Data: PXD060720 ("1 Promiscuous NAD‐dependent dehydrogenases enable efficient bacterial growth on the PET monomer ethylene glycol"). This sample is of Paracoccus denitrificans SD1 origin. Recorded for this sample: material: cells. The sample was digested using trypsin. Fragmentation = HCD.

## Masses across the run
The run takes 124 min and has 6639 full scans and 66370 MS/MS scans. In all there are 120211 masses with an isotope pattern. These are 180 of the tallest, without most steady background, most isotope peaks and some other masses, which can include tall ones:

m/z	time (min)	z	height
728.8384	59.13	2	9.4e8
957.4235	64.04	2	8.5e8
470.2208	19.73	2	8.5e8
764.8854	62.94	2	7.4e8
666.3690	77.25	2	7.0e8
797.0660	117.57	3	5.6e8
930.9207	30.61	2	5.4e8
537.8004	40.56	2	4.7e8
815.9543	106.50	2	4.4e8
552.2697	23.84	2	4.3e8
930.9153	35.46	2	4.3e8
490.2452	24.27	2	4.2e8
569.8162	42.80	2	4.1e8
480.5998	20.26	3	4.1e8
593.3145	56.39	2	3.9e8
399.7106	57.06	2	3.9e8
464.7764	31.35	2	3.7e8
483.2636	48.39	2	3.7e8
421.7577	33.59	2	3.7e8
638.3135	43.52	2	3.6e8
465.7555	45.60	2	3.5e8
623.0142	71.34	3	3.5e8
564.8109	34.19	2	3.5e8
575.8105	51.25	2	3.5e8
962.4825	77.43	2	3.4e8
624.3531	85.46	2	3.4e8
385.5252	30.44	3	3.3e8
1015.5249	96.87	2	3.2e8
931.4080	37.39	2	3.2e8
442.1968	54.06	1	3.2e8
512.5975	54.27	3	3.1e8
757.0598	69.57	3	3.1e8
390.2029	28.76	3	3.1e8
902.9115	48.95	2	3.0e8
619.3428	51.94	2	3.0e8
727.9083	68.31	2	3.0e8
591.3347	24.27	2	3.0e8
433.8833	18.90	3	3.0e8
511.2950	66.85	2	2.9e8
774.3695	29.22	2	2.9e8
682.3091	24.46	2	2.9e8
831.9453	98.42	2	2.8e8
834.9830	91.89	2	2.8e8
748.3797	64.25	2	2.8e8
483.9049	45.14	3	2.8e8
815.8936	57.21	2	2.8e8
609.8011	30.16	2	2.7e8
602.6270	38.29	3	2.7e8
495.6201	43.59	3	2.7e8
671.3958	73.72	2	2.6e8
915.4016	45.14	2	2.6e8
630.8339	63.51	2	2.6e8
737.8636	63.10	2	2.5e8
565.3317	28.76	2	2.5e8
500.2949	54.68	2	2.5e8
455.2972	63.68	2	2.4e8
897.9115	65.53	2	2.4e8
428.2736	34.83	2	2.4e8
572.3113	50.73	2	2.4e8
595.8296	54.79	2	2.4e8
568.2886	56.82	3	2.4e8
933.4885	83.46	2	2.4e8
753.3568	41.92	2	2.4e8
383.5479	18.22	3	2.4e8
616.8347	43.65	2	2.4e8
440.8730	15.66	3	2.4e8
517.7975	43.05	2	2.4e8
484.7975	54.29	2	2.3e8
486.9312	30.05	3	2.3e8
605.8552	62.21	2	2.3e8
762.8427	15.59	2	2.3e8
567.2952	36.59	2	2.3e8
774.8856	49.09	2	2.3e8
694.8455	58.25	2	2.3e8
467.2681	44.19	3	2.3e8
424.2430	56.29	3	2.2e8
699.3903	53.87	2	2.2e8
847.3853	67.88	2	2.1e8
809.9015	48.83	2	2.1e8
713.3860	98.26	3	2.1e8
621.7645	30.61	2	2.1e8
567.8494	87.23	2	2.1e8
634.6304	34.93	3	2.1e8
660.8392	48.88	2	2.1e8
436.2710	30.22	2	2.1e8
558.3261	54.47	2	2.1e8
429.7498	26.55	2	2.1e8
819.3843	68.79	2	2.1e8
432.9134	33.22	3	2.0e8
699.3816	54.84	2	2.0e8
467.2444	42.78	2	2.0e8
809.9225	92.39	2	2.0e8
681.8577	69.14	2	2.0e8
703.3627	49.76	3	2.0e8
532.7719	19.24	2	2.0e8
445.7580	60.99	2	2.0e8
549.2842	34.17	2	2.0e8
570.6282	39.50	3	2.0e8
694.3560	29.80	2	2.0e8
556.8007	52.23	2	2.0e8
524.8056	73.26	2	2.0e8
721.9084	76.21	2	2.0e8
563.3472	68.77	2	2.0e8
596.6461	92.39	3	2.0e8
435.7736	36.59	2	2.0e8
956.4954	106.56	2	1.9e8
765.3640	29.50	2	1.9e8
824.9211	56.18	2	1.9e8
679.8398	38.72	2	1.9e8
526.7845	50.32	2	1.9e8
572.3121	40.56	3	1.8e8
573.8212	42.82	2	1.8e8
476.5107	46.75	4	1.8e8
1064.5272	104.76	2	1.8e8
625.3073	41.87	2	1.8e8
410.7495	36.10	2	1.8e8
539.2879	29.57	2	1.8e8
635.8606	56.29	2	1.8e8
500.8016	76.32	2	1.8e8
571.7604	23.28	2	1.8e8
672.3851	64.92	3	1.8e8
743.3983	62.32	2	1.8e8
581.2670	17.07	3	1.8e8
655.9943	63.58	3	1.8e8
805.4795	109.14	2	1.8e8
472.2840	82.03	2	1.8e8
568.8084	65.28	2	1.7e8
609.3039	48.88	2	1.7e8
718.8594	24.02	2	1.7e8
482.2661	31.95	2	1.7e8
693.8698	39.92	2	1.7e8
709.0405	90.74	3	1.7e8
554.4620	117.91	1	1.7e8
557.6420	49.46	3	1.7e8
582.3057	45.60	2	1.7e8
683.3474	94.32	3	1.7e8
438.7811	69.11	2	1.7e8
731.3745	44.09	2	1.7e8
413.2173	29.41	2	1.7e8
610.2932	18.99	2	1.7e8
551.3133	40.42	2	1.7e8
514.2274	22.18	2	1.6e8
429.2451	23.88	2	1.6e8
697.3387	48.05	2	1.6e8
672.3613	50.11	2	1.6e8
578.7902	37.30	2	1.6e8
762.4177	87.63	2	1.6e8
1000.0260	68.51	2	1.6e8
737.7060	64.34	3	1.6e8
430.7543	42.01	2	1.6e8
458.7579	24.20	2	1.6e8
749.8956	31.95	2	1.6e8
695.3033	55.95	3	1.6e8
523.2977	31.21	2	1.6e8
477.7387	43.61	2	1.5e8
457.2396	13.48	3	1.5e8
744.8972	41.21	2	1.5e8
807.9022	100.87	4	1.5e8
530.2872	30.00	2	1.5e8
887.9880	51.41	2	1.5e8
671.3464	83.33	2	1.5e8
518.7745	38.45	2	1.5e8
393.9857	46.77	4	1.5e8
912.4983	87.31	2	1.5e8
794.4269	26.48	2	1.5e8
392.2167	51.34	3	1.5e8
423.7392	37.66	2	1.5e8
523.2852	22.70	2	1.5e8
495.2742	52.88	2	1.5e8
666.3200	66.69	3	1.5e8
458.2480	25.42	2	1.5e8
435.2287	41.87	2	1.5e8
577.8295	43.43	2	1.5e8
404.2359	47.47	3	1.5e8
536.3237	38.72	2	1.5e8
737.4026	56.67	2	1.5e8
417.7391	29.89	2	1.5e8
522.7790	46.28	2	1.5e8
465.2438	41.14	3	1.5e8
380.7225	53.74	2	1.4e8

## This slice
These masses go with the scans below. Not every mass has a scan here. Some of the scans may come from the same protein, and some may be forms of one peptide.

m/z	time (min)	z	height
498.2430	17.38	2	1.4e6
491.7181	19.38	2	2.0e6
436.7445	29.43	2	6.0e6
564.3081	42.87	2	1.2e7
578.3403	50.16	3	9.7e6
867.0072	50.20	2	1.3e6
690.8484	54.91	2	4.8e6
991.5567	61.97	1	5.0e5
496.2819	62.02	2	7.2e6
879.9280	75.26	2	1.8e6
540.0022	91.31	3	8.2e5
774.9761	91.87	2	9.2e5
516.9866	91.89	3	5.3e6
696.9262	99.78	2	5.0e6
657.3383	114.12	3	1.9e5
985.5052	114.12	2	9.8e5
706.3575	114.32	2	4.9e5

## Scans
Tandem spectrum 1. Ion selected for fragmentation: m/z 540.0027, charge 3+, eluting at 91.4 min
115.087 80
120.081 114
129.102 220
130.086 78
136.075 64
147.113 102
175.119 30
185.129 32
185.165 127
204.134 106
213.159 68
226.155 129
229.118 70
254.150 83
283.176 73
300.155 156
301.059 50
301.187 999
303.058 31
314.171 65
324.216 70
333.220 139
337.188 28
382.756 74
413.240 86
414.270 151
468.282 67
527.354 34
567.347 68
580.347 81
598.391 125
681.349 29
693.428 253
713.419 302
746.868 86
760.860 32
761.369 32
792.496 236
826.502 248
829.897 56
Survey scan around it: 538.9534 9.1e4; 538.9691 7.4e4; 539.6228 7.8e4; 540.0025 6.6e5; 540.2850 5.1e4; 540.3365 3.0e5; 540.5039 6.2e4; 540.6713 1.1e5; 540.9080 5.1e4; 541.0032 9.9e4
Fragment annotation:
147.113 y1 +K
204.134 y2 +G
301.187 y3 +P
414.270 y4 +L
527.354 y5 +L
598.391 y6 +A
713.419 y7 +D
826.502 y8 +L
226.155 b2 +PK
580.347 b6
693.428 b7 +L
792.496 b8 +V
129.102 y1-H2O
130.086 y1-NH3
283.176 y3-H2O
185.129 internal-AL
185.165 internal-LV-CO
213.159 internal-LV
229.118 internal-LD
254.150 internal-PVG
300.155 internal-LDA
413.240 internal-LDAL
468.282 internal-PVGTL
567.347 internal-PVGTLV
Rank 1: PKPVGTLVLDALLPGK
Confidence in the match: secure, 99%
Lower-ranked matches: none
Protein: ferredoxin--NADP(+) reductase (Pden_0658, A1AZS6)

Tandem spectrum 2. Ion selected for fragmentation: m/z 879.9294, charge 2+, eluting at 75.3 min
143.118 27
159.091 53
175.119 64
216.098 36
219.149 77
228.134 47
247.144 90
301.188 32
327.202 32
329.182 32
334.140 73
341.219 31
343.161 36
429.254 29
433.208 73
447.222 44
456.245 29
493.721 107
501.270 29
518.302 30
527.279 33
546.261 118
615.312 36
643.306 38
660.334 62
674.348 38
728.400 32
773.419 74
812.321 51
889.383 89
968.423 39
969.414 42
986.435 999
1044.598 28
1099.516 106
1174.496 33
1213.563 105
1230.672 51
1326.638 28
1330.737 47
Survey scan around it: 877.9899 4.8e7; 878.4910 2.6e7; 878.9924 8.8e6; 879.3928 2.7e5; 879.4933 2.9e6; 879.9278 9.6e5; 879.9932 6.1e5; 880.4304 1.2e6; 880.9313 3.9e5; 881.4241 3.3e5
Fragment annotation:
175.119 y1 +R
546.261 y5
889.383 y8 +PMD
986.435 y9 +P
493.721 y9++
1099.516 y10 +L
1213.563 y11 +N
1326.638 y12 +L
247.144 b2 +VF
433.208 b4 +AD
660.334 b6 +LN
773.419 b7 +L
968.423 y9-H2O
969.414 y9-NH3
643.306 b6-NH3
219.149 a2
228.134 internal-LN
334.140 internal-FAD
341.219 internal-LNL
343.161 internal-DLN
447.222 internal-FADL
456.245 internal-DLNL
Rank 1: VFADLNLPPMDAANDR
Confidence in the match: secure, 99%
Lower-ranked matches: none
Protein: ferredoxin--NADP(+) reductase (Pden_0658, A1AZS6)

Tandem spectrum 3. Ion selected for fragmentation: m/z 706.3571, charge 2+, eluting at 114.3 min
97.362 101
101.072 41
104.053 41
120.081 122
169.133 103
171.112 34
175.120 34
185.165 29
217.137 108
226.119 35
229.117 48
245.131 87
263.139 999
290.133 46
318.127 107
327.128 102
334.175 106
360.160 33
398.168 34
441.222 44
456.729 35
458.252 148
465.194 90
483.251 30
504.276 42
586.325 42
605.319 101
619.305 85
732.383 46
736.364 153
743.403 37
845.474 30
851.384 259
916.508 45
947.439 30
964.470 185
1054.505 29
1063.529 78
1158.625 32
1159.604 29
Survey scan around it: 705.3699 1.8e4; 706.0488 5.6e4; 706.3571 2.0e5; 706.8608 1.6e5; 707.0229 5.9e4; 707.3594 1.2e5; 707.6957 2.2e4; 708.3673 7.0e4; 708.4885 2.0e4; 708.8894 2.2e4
Fragment annotation:
263.139 y2 +PF
334.175 y3 +A
504.276 y5 +GI
605.319 y6 +T
318.127 b2 +MW
465.194 b3 +F
947.439 b9-H2O
290.133 a2
171.112 internal-GI
104.053 Imm-M
120.081 Imm-F
Rank 1: MWFLATGTGIAPF
Confidence in the match: secure, 99%
Lower-ranked matches: none
Protein: ferredoxin--NADP(+) reductase (Pden_0658, A1AZS6)

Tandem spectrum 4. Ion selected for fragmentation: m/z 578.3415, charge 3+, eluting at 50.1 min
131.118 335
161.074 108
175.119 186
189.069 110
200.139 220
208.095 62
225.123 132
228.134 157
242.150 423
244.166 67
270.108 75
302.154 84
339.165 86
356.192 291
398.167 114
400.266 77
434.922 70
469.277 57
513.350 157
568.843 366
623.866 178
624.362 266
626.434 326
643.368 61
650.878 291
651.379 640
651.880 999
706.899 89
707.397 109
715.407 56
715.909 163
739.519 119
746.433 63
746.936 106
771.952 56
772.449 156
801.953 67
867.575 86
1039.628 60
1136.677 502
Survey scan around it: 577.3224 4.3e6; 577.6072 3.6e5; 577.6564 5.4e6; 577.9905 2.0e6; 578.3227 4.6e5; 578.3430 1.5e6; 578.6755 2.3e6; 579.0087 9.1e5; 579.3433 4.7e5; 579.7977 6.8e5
Fragment annotation:
244.166 y2 +PK
400.266 y3 +R
513.350 y4 +L
626.434 y5 +I
739.519 y6 +I
867.575 y7 +Q
1039.628 y9 +GD
1136.677 y10 +P
568.843 y10++
746.433 y13++ +NIQ
242.150 b2 +LQ
356.192 b3 +N
469.277 b4 +I
623.866 y11-H2O++
624.362 y11-NH3++
801.953 y14-NH3++
225.123 b2-NH3
339.165 b3-NH3
200.139 internal-NI-CO
228.134 internal-NI
270.108 internal-PGD
398.167 internal-QPGD
746.936 y13++ 13C
Rank 1: LQNIQPGDQIILRPK
Confidence in the match: secure, 99%
Lower-ranked matches: none
Protein: ferredoxin--NADP(+) reductase (Pden_0658, A1AZS6)

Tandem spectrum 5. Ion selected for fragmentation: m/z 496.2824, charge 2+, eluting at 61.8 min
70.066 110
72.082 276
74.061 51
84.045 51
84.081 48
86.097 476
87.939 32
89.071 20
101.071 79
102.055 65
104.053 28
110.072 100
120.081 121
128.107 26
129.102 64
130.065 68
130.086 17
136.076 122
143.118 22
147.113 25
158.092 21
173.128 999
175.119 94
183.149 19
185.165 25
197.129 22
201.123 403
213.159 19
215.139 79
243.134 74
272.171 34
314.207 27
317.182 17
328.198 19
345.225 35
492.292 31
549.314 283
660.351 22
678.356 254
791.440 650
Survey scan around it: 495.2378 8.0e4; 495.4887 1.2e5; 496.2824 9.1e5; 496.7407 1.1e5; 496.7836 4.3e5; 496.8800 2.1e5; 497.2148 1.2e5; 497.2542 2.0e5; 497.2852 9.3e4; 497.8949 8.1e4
Fragment annotation:
175.119 y1 +R
345.225 y3 +GL
492.292 y4 +F
549.314 y5 +G
678.356 y6 +E
791.440 y7 +L
201.123 b2 +TV
314.207 b3 +L
158.092 y1-NH3
328.198 y3-NH3
660.351 y6-H2O
74.061 a1
173.128 a2
185.165 internal-VL-CO
213.159 internal-VL
215.139 internal-LE-CO
243.134 internal-LE
72.082 Imm-V
84.045 Imm-E-H2O
86.097 Imm-L/I
102.055 Imm-E
120.081 Imm-F
Rank 1: TVLEGFGLR
Confidence in the match: secure, 99%
Lower-ranked matches: none
Protein: ferredoxin--NADP(+) reductase (Pden_0658, A1AZS6)

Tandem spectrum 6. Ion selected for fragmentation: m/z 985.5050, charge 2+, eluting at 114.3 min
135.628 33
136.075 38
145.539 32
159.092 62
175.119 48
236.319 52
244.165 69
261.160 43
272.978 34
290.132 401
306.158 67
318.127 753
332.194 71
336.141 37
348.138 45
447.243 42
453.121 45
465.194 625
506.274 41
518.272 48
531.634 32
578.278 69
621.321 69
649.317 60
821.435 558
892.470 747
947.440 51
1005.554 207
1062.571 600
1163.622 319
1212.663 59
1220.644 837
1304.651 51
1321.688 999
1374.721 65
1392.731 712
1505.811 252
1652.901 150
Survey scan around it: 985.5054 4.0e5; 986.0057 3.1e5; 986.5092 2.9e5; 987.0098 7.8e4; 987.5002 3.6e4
Against scan 3, this peptide measures about 558.30 Da heavier. Shared peaks include scan 3's b2 and b3. Shifted by that mass: scan 3's y2 to 821.435 (y7 here), y3 to 892.470 (y8 here), y5 to 1062.571 (y10 here), y6 to 1163.622 (y11 here).
Fragment annotation:
175.119 y1 +R
306.158 y2 +M
506.274 y4 +SL
821.435 y7 +PFA
892.470 y8 +A
1005.554 y9 +I
1062.571 y10 +G
1163.622 y11 +T
1220.644 y12 +G
1321.688 y13 +T
1392.731 y14 +A
1505.811 y15 +L
318.127 b2 +MW
465.194 b3 +F
578.278 b4 +L
649.317 b5 +A
1304.651 y13-NH3
1374.721 y14-H2O
947.440 b9-H2O
290.132 a2
621.321 a5
261.160 internal-FL
332.194 internal-FLA
518.272 internal-WFLA
159.092 Imm-W
Rank 1: MWFLATGTGIAPFASLMR
Confidence in the match: secure, 99%
Lower-ranked matches: none
Protein: ferredoxin--NADP(+) reductase (Pden_0658, A1AZS6)

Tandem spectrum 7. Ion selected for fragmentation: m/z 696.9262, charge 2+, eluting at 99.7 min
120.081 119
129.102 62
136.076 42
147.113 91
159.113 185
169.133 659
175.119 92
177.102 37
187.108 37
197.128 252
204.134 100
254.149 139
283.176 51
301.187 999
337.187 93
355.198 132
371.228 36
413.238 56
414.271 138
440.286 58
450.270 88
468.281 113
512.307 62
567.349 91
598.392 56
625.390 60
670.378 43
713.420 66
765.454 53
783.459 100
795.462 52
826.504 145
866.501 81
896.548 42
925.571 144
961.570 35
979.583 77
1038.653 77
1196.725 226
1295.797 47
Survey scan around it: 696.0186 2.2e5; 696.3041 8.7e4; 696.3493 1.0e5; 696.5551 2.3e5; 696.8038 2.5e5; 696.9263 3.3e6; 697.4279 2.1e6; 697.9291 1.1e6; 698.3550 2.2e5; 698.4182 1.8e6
Compared with scan 1, the neutral mass is about 225.15 Da lighter. Shared peaks include scan 1's y1, y2, y3, y4, y6, y7 and y8. Shifted by that mass: scan 1's b6 to 355.198 (b4 here), b7 to 468.281 (b5 here), b8 to 567.349 (b6 here).
Fragment annotation:
147.113 y1 +K
204.134 y2 +G
301.187 y3 +P
414.271 y4 +L
598.392 y6 +AL
713.420 y7 +D
826.504 y8 +L
925.571 y9 +V
1038.653 y10 +L
1196.725 y12 +GT
1295.797 y13 +V
197.128 b2 +PV
254.149 b3 +G
355.198 b4 +T
468.281 b5 +L
567.349 b6 +V
795.462 b8 +LD
866.501 b9 +A
979.583 b10 +L
129.102 y1-H2O
187.108 y2-NH3
283.176 y3-H2O
337.187 b4-H2O
450.270 b5-H2O
961.570 b10-H2O
169.133 a2
440.286 a5
371.228 internal-VGTL
413.238 internal-LDAL
Rank 1: PVGTLVLDALLPGK
Confidence in the match: secure, 99%
Lower-ranked matches: none
Protein: ferredoxin--NADP(+) reductase (Pden_0658, A1AZS6)

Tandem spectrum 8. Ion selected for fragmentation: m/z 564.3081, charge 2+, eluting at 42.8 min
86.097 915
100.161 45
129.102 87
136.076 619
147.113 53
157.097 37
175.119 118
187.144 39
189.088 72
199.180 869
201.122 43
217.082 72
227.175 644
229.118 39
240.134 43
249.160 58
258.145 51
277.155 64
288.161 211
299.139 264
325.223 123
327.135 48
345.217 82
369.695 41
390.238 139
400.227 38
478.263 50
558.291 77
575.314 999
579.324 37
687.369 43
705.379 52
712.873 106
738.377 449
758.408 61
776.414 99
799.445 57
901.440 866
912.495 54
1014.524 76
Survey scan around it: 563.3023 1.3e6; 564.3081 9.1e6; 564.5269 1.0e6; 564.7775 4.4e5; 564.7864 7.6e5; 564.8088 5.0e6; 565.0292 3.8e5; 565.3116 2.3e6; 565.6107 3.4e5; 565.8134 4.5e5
Fragment annotation:
175.119 y1 +R
478.263 y4 +TTT
575.314 y5 +P
288.161 y5++
738.377 y6 +Y
369.695 y6++
901.440 y7 +Y
1014.524 y8 +L
227.175 b2 +LL
390.238 b3 +Y
558.291 y5-NH3
199.180 a2
249.160 internal-LY-CO
277.155 internal-LY
299.139 internal-YY-CO
327.135 internal-YY
86.097 Imm-L/I
136.076 Imm-Y
Rank 1: LLYYPTTTR
Confidence in the match: secure, 99%
Lower-ranked matches: none
Protein: ferredoxin--NADP(+) reductase (Pden_0658, A1AZS6)

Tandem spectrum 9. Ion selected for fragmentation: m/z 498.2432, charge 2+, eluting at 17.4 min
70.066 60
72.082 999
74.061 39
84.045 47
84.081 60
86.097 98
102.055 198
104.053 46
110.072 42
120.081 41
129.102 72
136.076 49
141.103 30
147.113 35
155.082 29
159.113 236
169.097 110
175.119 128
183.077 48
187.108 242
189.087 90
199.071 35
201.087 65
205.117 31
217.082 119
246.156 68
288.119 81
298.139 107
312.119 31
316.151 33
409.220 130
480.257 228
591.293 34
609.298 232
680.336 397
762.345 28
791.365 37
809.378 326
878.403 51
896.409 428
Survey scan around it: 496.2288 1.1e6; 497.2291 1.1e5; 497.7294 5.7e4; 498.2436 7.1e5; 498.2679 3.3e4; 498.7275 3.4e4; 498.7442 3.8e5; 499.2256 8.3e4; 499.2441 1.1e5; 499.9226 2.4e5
Fragment annotation:
175.119 y1 +R
288.119 b3 +TAD
155.082 b2-H2O
74.061 a1
84.045 Imm-E-H2O
86.097 Imm-L/I
102.055 Imm-E
136.076 Imm-Y
Rank 1: TADELAYGR
Confidence in the match: probable, 85%
Lower-ranked matches: none
Protein: ferredoxin--NADP(+) reductase (Pden_0658, A1AZS6)

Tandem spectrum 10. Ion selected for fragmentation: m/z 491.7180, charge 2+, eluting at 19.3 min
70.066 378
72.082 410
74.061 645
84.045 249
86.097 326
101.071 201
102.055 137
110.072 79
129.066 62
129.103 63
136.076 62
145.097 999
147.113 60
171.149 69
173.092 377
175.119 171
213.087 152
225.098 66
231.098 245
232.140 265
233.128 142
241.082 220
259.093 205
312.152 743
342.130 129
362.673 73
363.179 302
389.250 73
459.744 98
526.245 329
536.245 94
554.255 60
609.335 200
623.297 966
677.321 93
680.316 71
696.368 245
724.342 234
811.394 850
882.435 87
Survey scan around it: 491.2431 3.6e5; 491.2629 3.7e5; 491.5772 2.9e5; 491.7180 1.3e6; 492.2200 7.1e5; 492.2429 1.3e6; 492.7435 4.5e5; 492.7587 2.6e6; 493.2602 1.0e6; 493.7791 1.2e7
Fragment annotation:
175.119 y1 +R
232.140 y2 +G
363.179 y3 +M
526.245 y4 +Y
623.297 y5 +P
312.152 y5++
724.342 y6 +T
362.673 y6++
259.093 b2 +EE
241.082 b2-H2O
342.130 b3-H2O
102.055 a1
231.098 a2
70.066 Imm-P
74.061 Imm-T
84.045 Imm-E-H2O
136.076 Imm-Y
Rank 1: EETPYMGR
Confidence in the match: secure, 99%
Lower-ranked matches: none
Protein: ferredoxin--NADP(+) reductase (Pden_0658, A1AZS6)

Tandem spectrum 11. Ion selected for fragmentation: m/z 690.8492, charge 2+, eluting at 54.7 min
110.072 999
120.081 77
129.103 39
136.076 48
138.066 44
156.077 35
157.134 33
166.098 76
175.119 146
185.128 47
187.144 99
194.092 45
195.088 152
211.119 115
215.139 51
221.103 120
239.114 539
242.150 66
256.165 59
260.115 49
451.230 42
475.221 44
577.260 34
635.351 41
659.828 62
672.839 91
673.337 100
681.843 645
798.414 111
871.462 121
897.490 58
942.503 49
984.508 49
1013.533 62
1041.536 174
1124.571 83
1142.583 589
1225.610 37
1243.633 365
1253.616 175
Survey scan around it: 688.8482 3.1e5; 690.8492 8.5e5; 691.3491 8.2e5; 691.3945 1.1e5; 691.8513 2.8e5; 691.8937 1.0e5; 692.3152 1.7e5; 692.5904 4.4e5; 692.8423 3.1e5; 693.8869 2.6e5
Fragment annotation: none made
Rank 1: unknown

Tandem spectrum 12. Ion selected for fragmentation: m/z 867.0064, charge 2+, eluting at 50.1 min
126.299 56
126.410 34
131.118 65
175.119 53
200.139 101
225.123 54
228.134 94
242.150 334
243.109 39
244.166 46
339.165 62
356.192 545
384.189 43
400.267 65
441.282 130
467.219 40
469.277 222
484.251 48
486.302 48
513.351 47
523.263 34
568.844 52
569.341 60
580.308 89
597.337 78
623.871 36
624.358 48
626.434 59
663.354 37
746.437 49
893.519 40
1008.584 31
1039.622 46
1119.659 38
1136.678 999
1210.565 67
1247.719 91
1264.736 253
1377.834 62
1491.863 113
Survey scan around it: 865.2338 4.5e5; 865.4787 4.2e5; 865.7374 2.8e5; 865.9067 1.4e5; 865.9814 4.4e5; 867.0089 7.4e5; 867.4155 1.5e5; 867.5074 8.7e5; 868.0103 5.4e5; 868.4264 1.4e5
The same neutral mass as scan 4, at another charge and at about the same time. The peaks in common include scan 4's y2, y3, y4, y5, y9, y10, y10++ and y13++.
Fragment annotation:
244.166 y2 +PK
400.267 y3 +R
513.351 y4 +L
626.434 y5 +I
1039.622 y9
1136.678 y10 +P
568.844 y10++
1264.736 y11 +Q
1491.863 y13 +NI
746.437 y13++
242.150 b2 +LQ
356.192 b3 +N
469.277 b4 +I
597.337 b5 +Q
1119.659 y10-NH3
1247.719 y11-NH3
623.871 y11-H2O++
624.358 y11-NH3++
225.123 b2-NH3
339.165 b3-NH3
580.308 b5-NH3
441.282 a4
569.341 a5
200.139 internal-NI-CO
228.134 internal-NI
243.109 internal-QN
484.251 internal-QNIQ
Rank 1: LQNIQPGDQIILRPK
Confidence in the match: secure, 99%
Lower-ranked matches: none
Protein: ferredoxin--NADP(+) reductase (Pden_0658, A1AZS6)

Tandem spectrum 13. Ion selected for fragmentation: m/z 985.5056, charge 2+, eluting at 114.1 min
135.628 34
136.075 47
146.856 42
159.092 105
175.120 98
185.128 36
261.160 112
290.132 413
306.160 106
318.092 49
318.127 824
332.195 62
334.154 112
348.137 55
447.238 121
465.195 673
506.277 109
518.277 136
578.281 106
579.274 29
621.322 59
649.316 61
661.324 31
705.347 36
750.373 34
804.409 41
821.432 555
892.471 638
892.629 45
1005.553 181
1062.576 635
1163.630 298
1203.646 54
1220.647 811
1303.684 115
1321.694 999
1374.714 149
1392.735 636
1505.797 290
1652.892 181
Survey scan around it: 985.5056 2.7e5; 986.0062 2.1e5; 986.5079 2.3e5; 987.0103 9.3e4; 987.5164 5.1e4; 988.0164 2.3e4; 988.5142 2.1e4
The same precursor as scan 6 and at about the same time. Recurring here: scan 6's y8, y9, y10, y11, y12, y13, y14 and y15.
Fragment annotation:
175.120 y1 +R
306.160 y2 +M
506.277 y4 +SL
821.432 y7 +PFA
892.471 y8 +A
1005.553 y9 +I
1062.576 y10 +G
1163.630 y11 +T
1220.647 y12 +G
1321.694 y13 +T
1392.735 y14 +A
1505.797 y15 +L
1652.892 y16 +F
318.127 b2 +MW
465.195 b3 +F
578.281 b4 +L
649.316 b5 +A
750.373 b6 +T
804.409 y7-NH3
1303.684 y13-H2O
1374.714 y14-H2O
290.132 a2
621.322 a5
185.128 internal-LA
261.160 internal-FL
332.195 internal-FLA
334.154 internal-WF
447.238 internal-WFL
518.277 internal-WFLA
159.092 Imm-W
Rank 1: MWFLATGTGIAPFASLMR
Confidence in the match: secure, 99%
Lower-ranked matches: none
Protein: ferredoxin--NADP(+) reductase (Pden_0658, A1AZS6)

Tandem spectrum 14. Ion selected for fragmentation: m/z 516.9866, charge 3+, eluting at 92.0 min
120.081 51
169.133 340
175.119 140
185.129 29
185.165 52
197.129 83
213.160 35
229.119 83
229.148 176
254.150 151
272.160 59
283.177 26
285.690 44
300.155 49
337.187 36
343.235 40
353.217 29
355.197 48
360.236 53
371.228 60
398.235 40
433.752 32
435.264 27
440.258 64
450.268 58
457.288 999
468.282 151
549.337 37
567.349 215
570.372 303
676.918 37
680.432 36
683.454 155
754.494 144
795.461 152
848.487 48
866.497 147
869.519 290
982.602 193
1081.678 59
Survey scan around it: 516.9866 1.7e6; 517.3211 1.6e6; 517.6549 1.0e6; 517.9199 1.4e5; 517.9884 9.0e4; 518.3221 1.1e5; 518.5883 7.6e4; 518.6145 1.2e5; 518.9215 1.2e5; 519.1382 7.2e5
Relative to scan 7, the neutral mass is about 156.10 Da heavier. Shared peaks include that scan's b2, b3, b4, b5, b6, b8 and b9. Shifted by that mass: scan 7's y2 to 360.236 (y3 here), y3 to 457.288 (y4 here), y4 to 570.372 (y5 here), y6 to 754.494 (y7 here), y7 to 869.519 (y8 here).
Fragment annotation:
175.119 y1 +R
360.236 y3 +GK
457.288 y4 +P
229.148 y4++
570.372 y5 +L
285.690 y5++
683.454 y6 +L
754.494 y7 +A
869.519 y8 +D
435.264 y8++
982.602 y9 +L
1081.678 y10 +V
676.918 y13++ +GTL
197.129 b2 +PV
254.150 b3 +G
355.197 b4 +T
468.282 b5 +L
567.349 b6 +V
680.432 b7 +L
795.461 b8 +D
866.497 b9 +A
440.258 y4-NH3
337.187 b4-H2O
450.268 b5-H2O
549.337 b6-H2O
848.487 b9-H2O
169.133 a2
185.129 internal-AL
185.165 internal-LV-CO
213.160 internal-LV
229.119 internal-LD
272.160 internal-GTL
283.177 internal-PGK
300.155 internal-LDA
371.228 internal-VGTL
Rank 1: PVGTLVLDALLPGKR
Confidence in the match: secure, 99%
Lower-ranked matches: none
Protein: ferredoxin--NADP(+) reductase (Pden_0658, A1AZS6)

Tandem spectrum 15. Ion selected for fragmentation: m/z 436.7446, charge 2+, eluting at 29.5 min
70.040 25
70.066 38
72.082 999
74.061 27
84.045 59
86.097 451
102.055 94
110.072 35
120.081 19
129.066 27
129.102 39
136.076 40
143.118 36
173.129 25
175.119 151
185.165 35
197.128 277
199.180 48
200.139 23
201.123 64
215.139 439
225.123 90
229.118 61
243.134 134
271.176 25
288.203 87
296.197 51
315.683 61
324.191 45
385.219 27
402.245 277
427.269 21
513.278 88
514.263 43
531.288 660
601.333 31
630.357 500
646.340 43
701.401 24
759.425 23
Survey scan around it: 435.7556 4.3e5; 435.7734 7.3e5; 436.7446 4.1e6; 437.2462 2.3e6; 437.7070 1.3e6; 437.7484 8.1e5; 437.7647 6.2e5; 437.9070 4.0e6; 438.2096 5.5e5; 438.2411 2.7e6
Fragment annotation:
175.119 y1 +R
288.203 y2 +L
402.245 y3 +N
531.288 y4 +E
630.357 y5 +V
315.683 y5++
243.134 b2 +EL
271.176 y2-NH3
385.219 y3-NH3
513.278 y4-H2O
514.263 y4-NH3
225.123 b2-H2O
324.191 b3-H2O
102.055 a1
215.139 a2
201.123 internal-VE-CO
229.118 internal-VE
72.082 Imm-V
84.045 Imm-E-H2O
86.097 Imm-L/I
Rank 1: ELVENLR
Confidence in the match: secure, 99%
Lower-ranked matches: none
Protein: ferredoxin--NADP(+) reductase (Pden_0658, A1AZS6)

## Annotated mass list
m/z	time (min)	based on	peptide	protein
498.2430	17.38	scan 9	TADELAYGR	ferredoxin--NADP(+) reductase (A1AZS6)
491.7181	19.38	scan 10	EETPYMGR	ferredoxin--NADP(+) reductase (A1AZS6)
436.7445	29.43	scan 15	ELVENLR	ferredoxin--NADP(+) reductase (A1AZS6)
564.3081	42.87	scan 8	LLYYPTTTR	ferredoxin--NADP(+) reductase (A1AZS6)
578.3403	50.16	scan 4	LQNIQPGDQIILRPK	ferredoxin--NADP(+) reductase (A1AZS6)
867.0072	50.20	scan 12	LQNIQPGDQIILRPK	ferredoxin--NADP(+) reductase (A1AZS6)
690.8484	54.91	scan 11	no label	-
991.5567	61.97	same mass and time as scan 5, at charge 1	TVLEGFGLR	ferredoxin--NADP(+) reductase (A1AZS6)
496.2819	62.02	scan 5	TVLEGFGLR	ferredoxin--NADP(+) reductase (A1AZS6)
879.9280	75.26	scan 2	VFADLNLPPMDAANDR	ferredoxin--NADP(+) reductase (A1AZS6)
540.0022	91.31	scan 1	PKPVGTLVLDALLPGK	ferredoxin--NADP(+) reductase (A1AZS6)
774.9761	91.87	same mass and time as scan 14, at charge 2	PVGTLVLDALLPGKR	ferredoxin--NADP(+) reductase (A1AZS6)
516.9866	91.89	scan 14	PVGTLVLDALLPGKR	ferredoxin--NADP(+) reductase (A1AZS6)
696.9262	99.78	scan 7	PVGTLVLDALLPGK	ferredoxin--NADP(+) reductase (A1AZS6)
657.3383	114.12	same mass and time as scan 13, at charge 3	MWFLATGTGIAPFASLMR	ferredoxin--NADP(+) reductase (A1AZS6)
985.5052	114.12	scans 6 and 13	MWFLATGTGIAPFASLMR	ferredoxin--NADP(+) reductase (A1AZS6)
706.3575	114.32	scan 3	MWFLATGTGIAPF	ferredoxin--NADP(+) reductase (A1AZS6)

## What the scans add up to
- Scans 1, 2, 3, 4, 5, 6, 7, 8, 9, 10, 12, 13, 14 and 15: 12 peptides of ferredoxin--NADP(+) reductase (Pden_0658, A1AZS6). These scans cover residues 95-142, 161-176, 193-209, 219-234 and 249-257 of its 278 residues.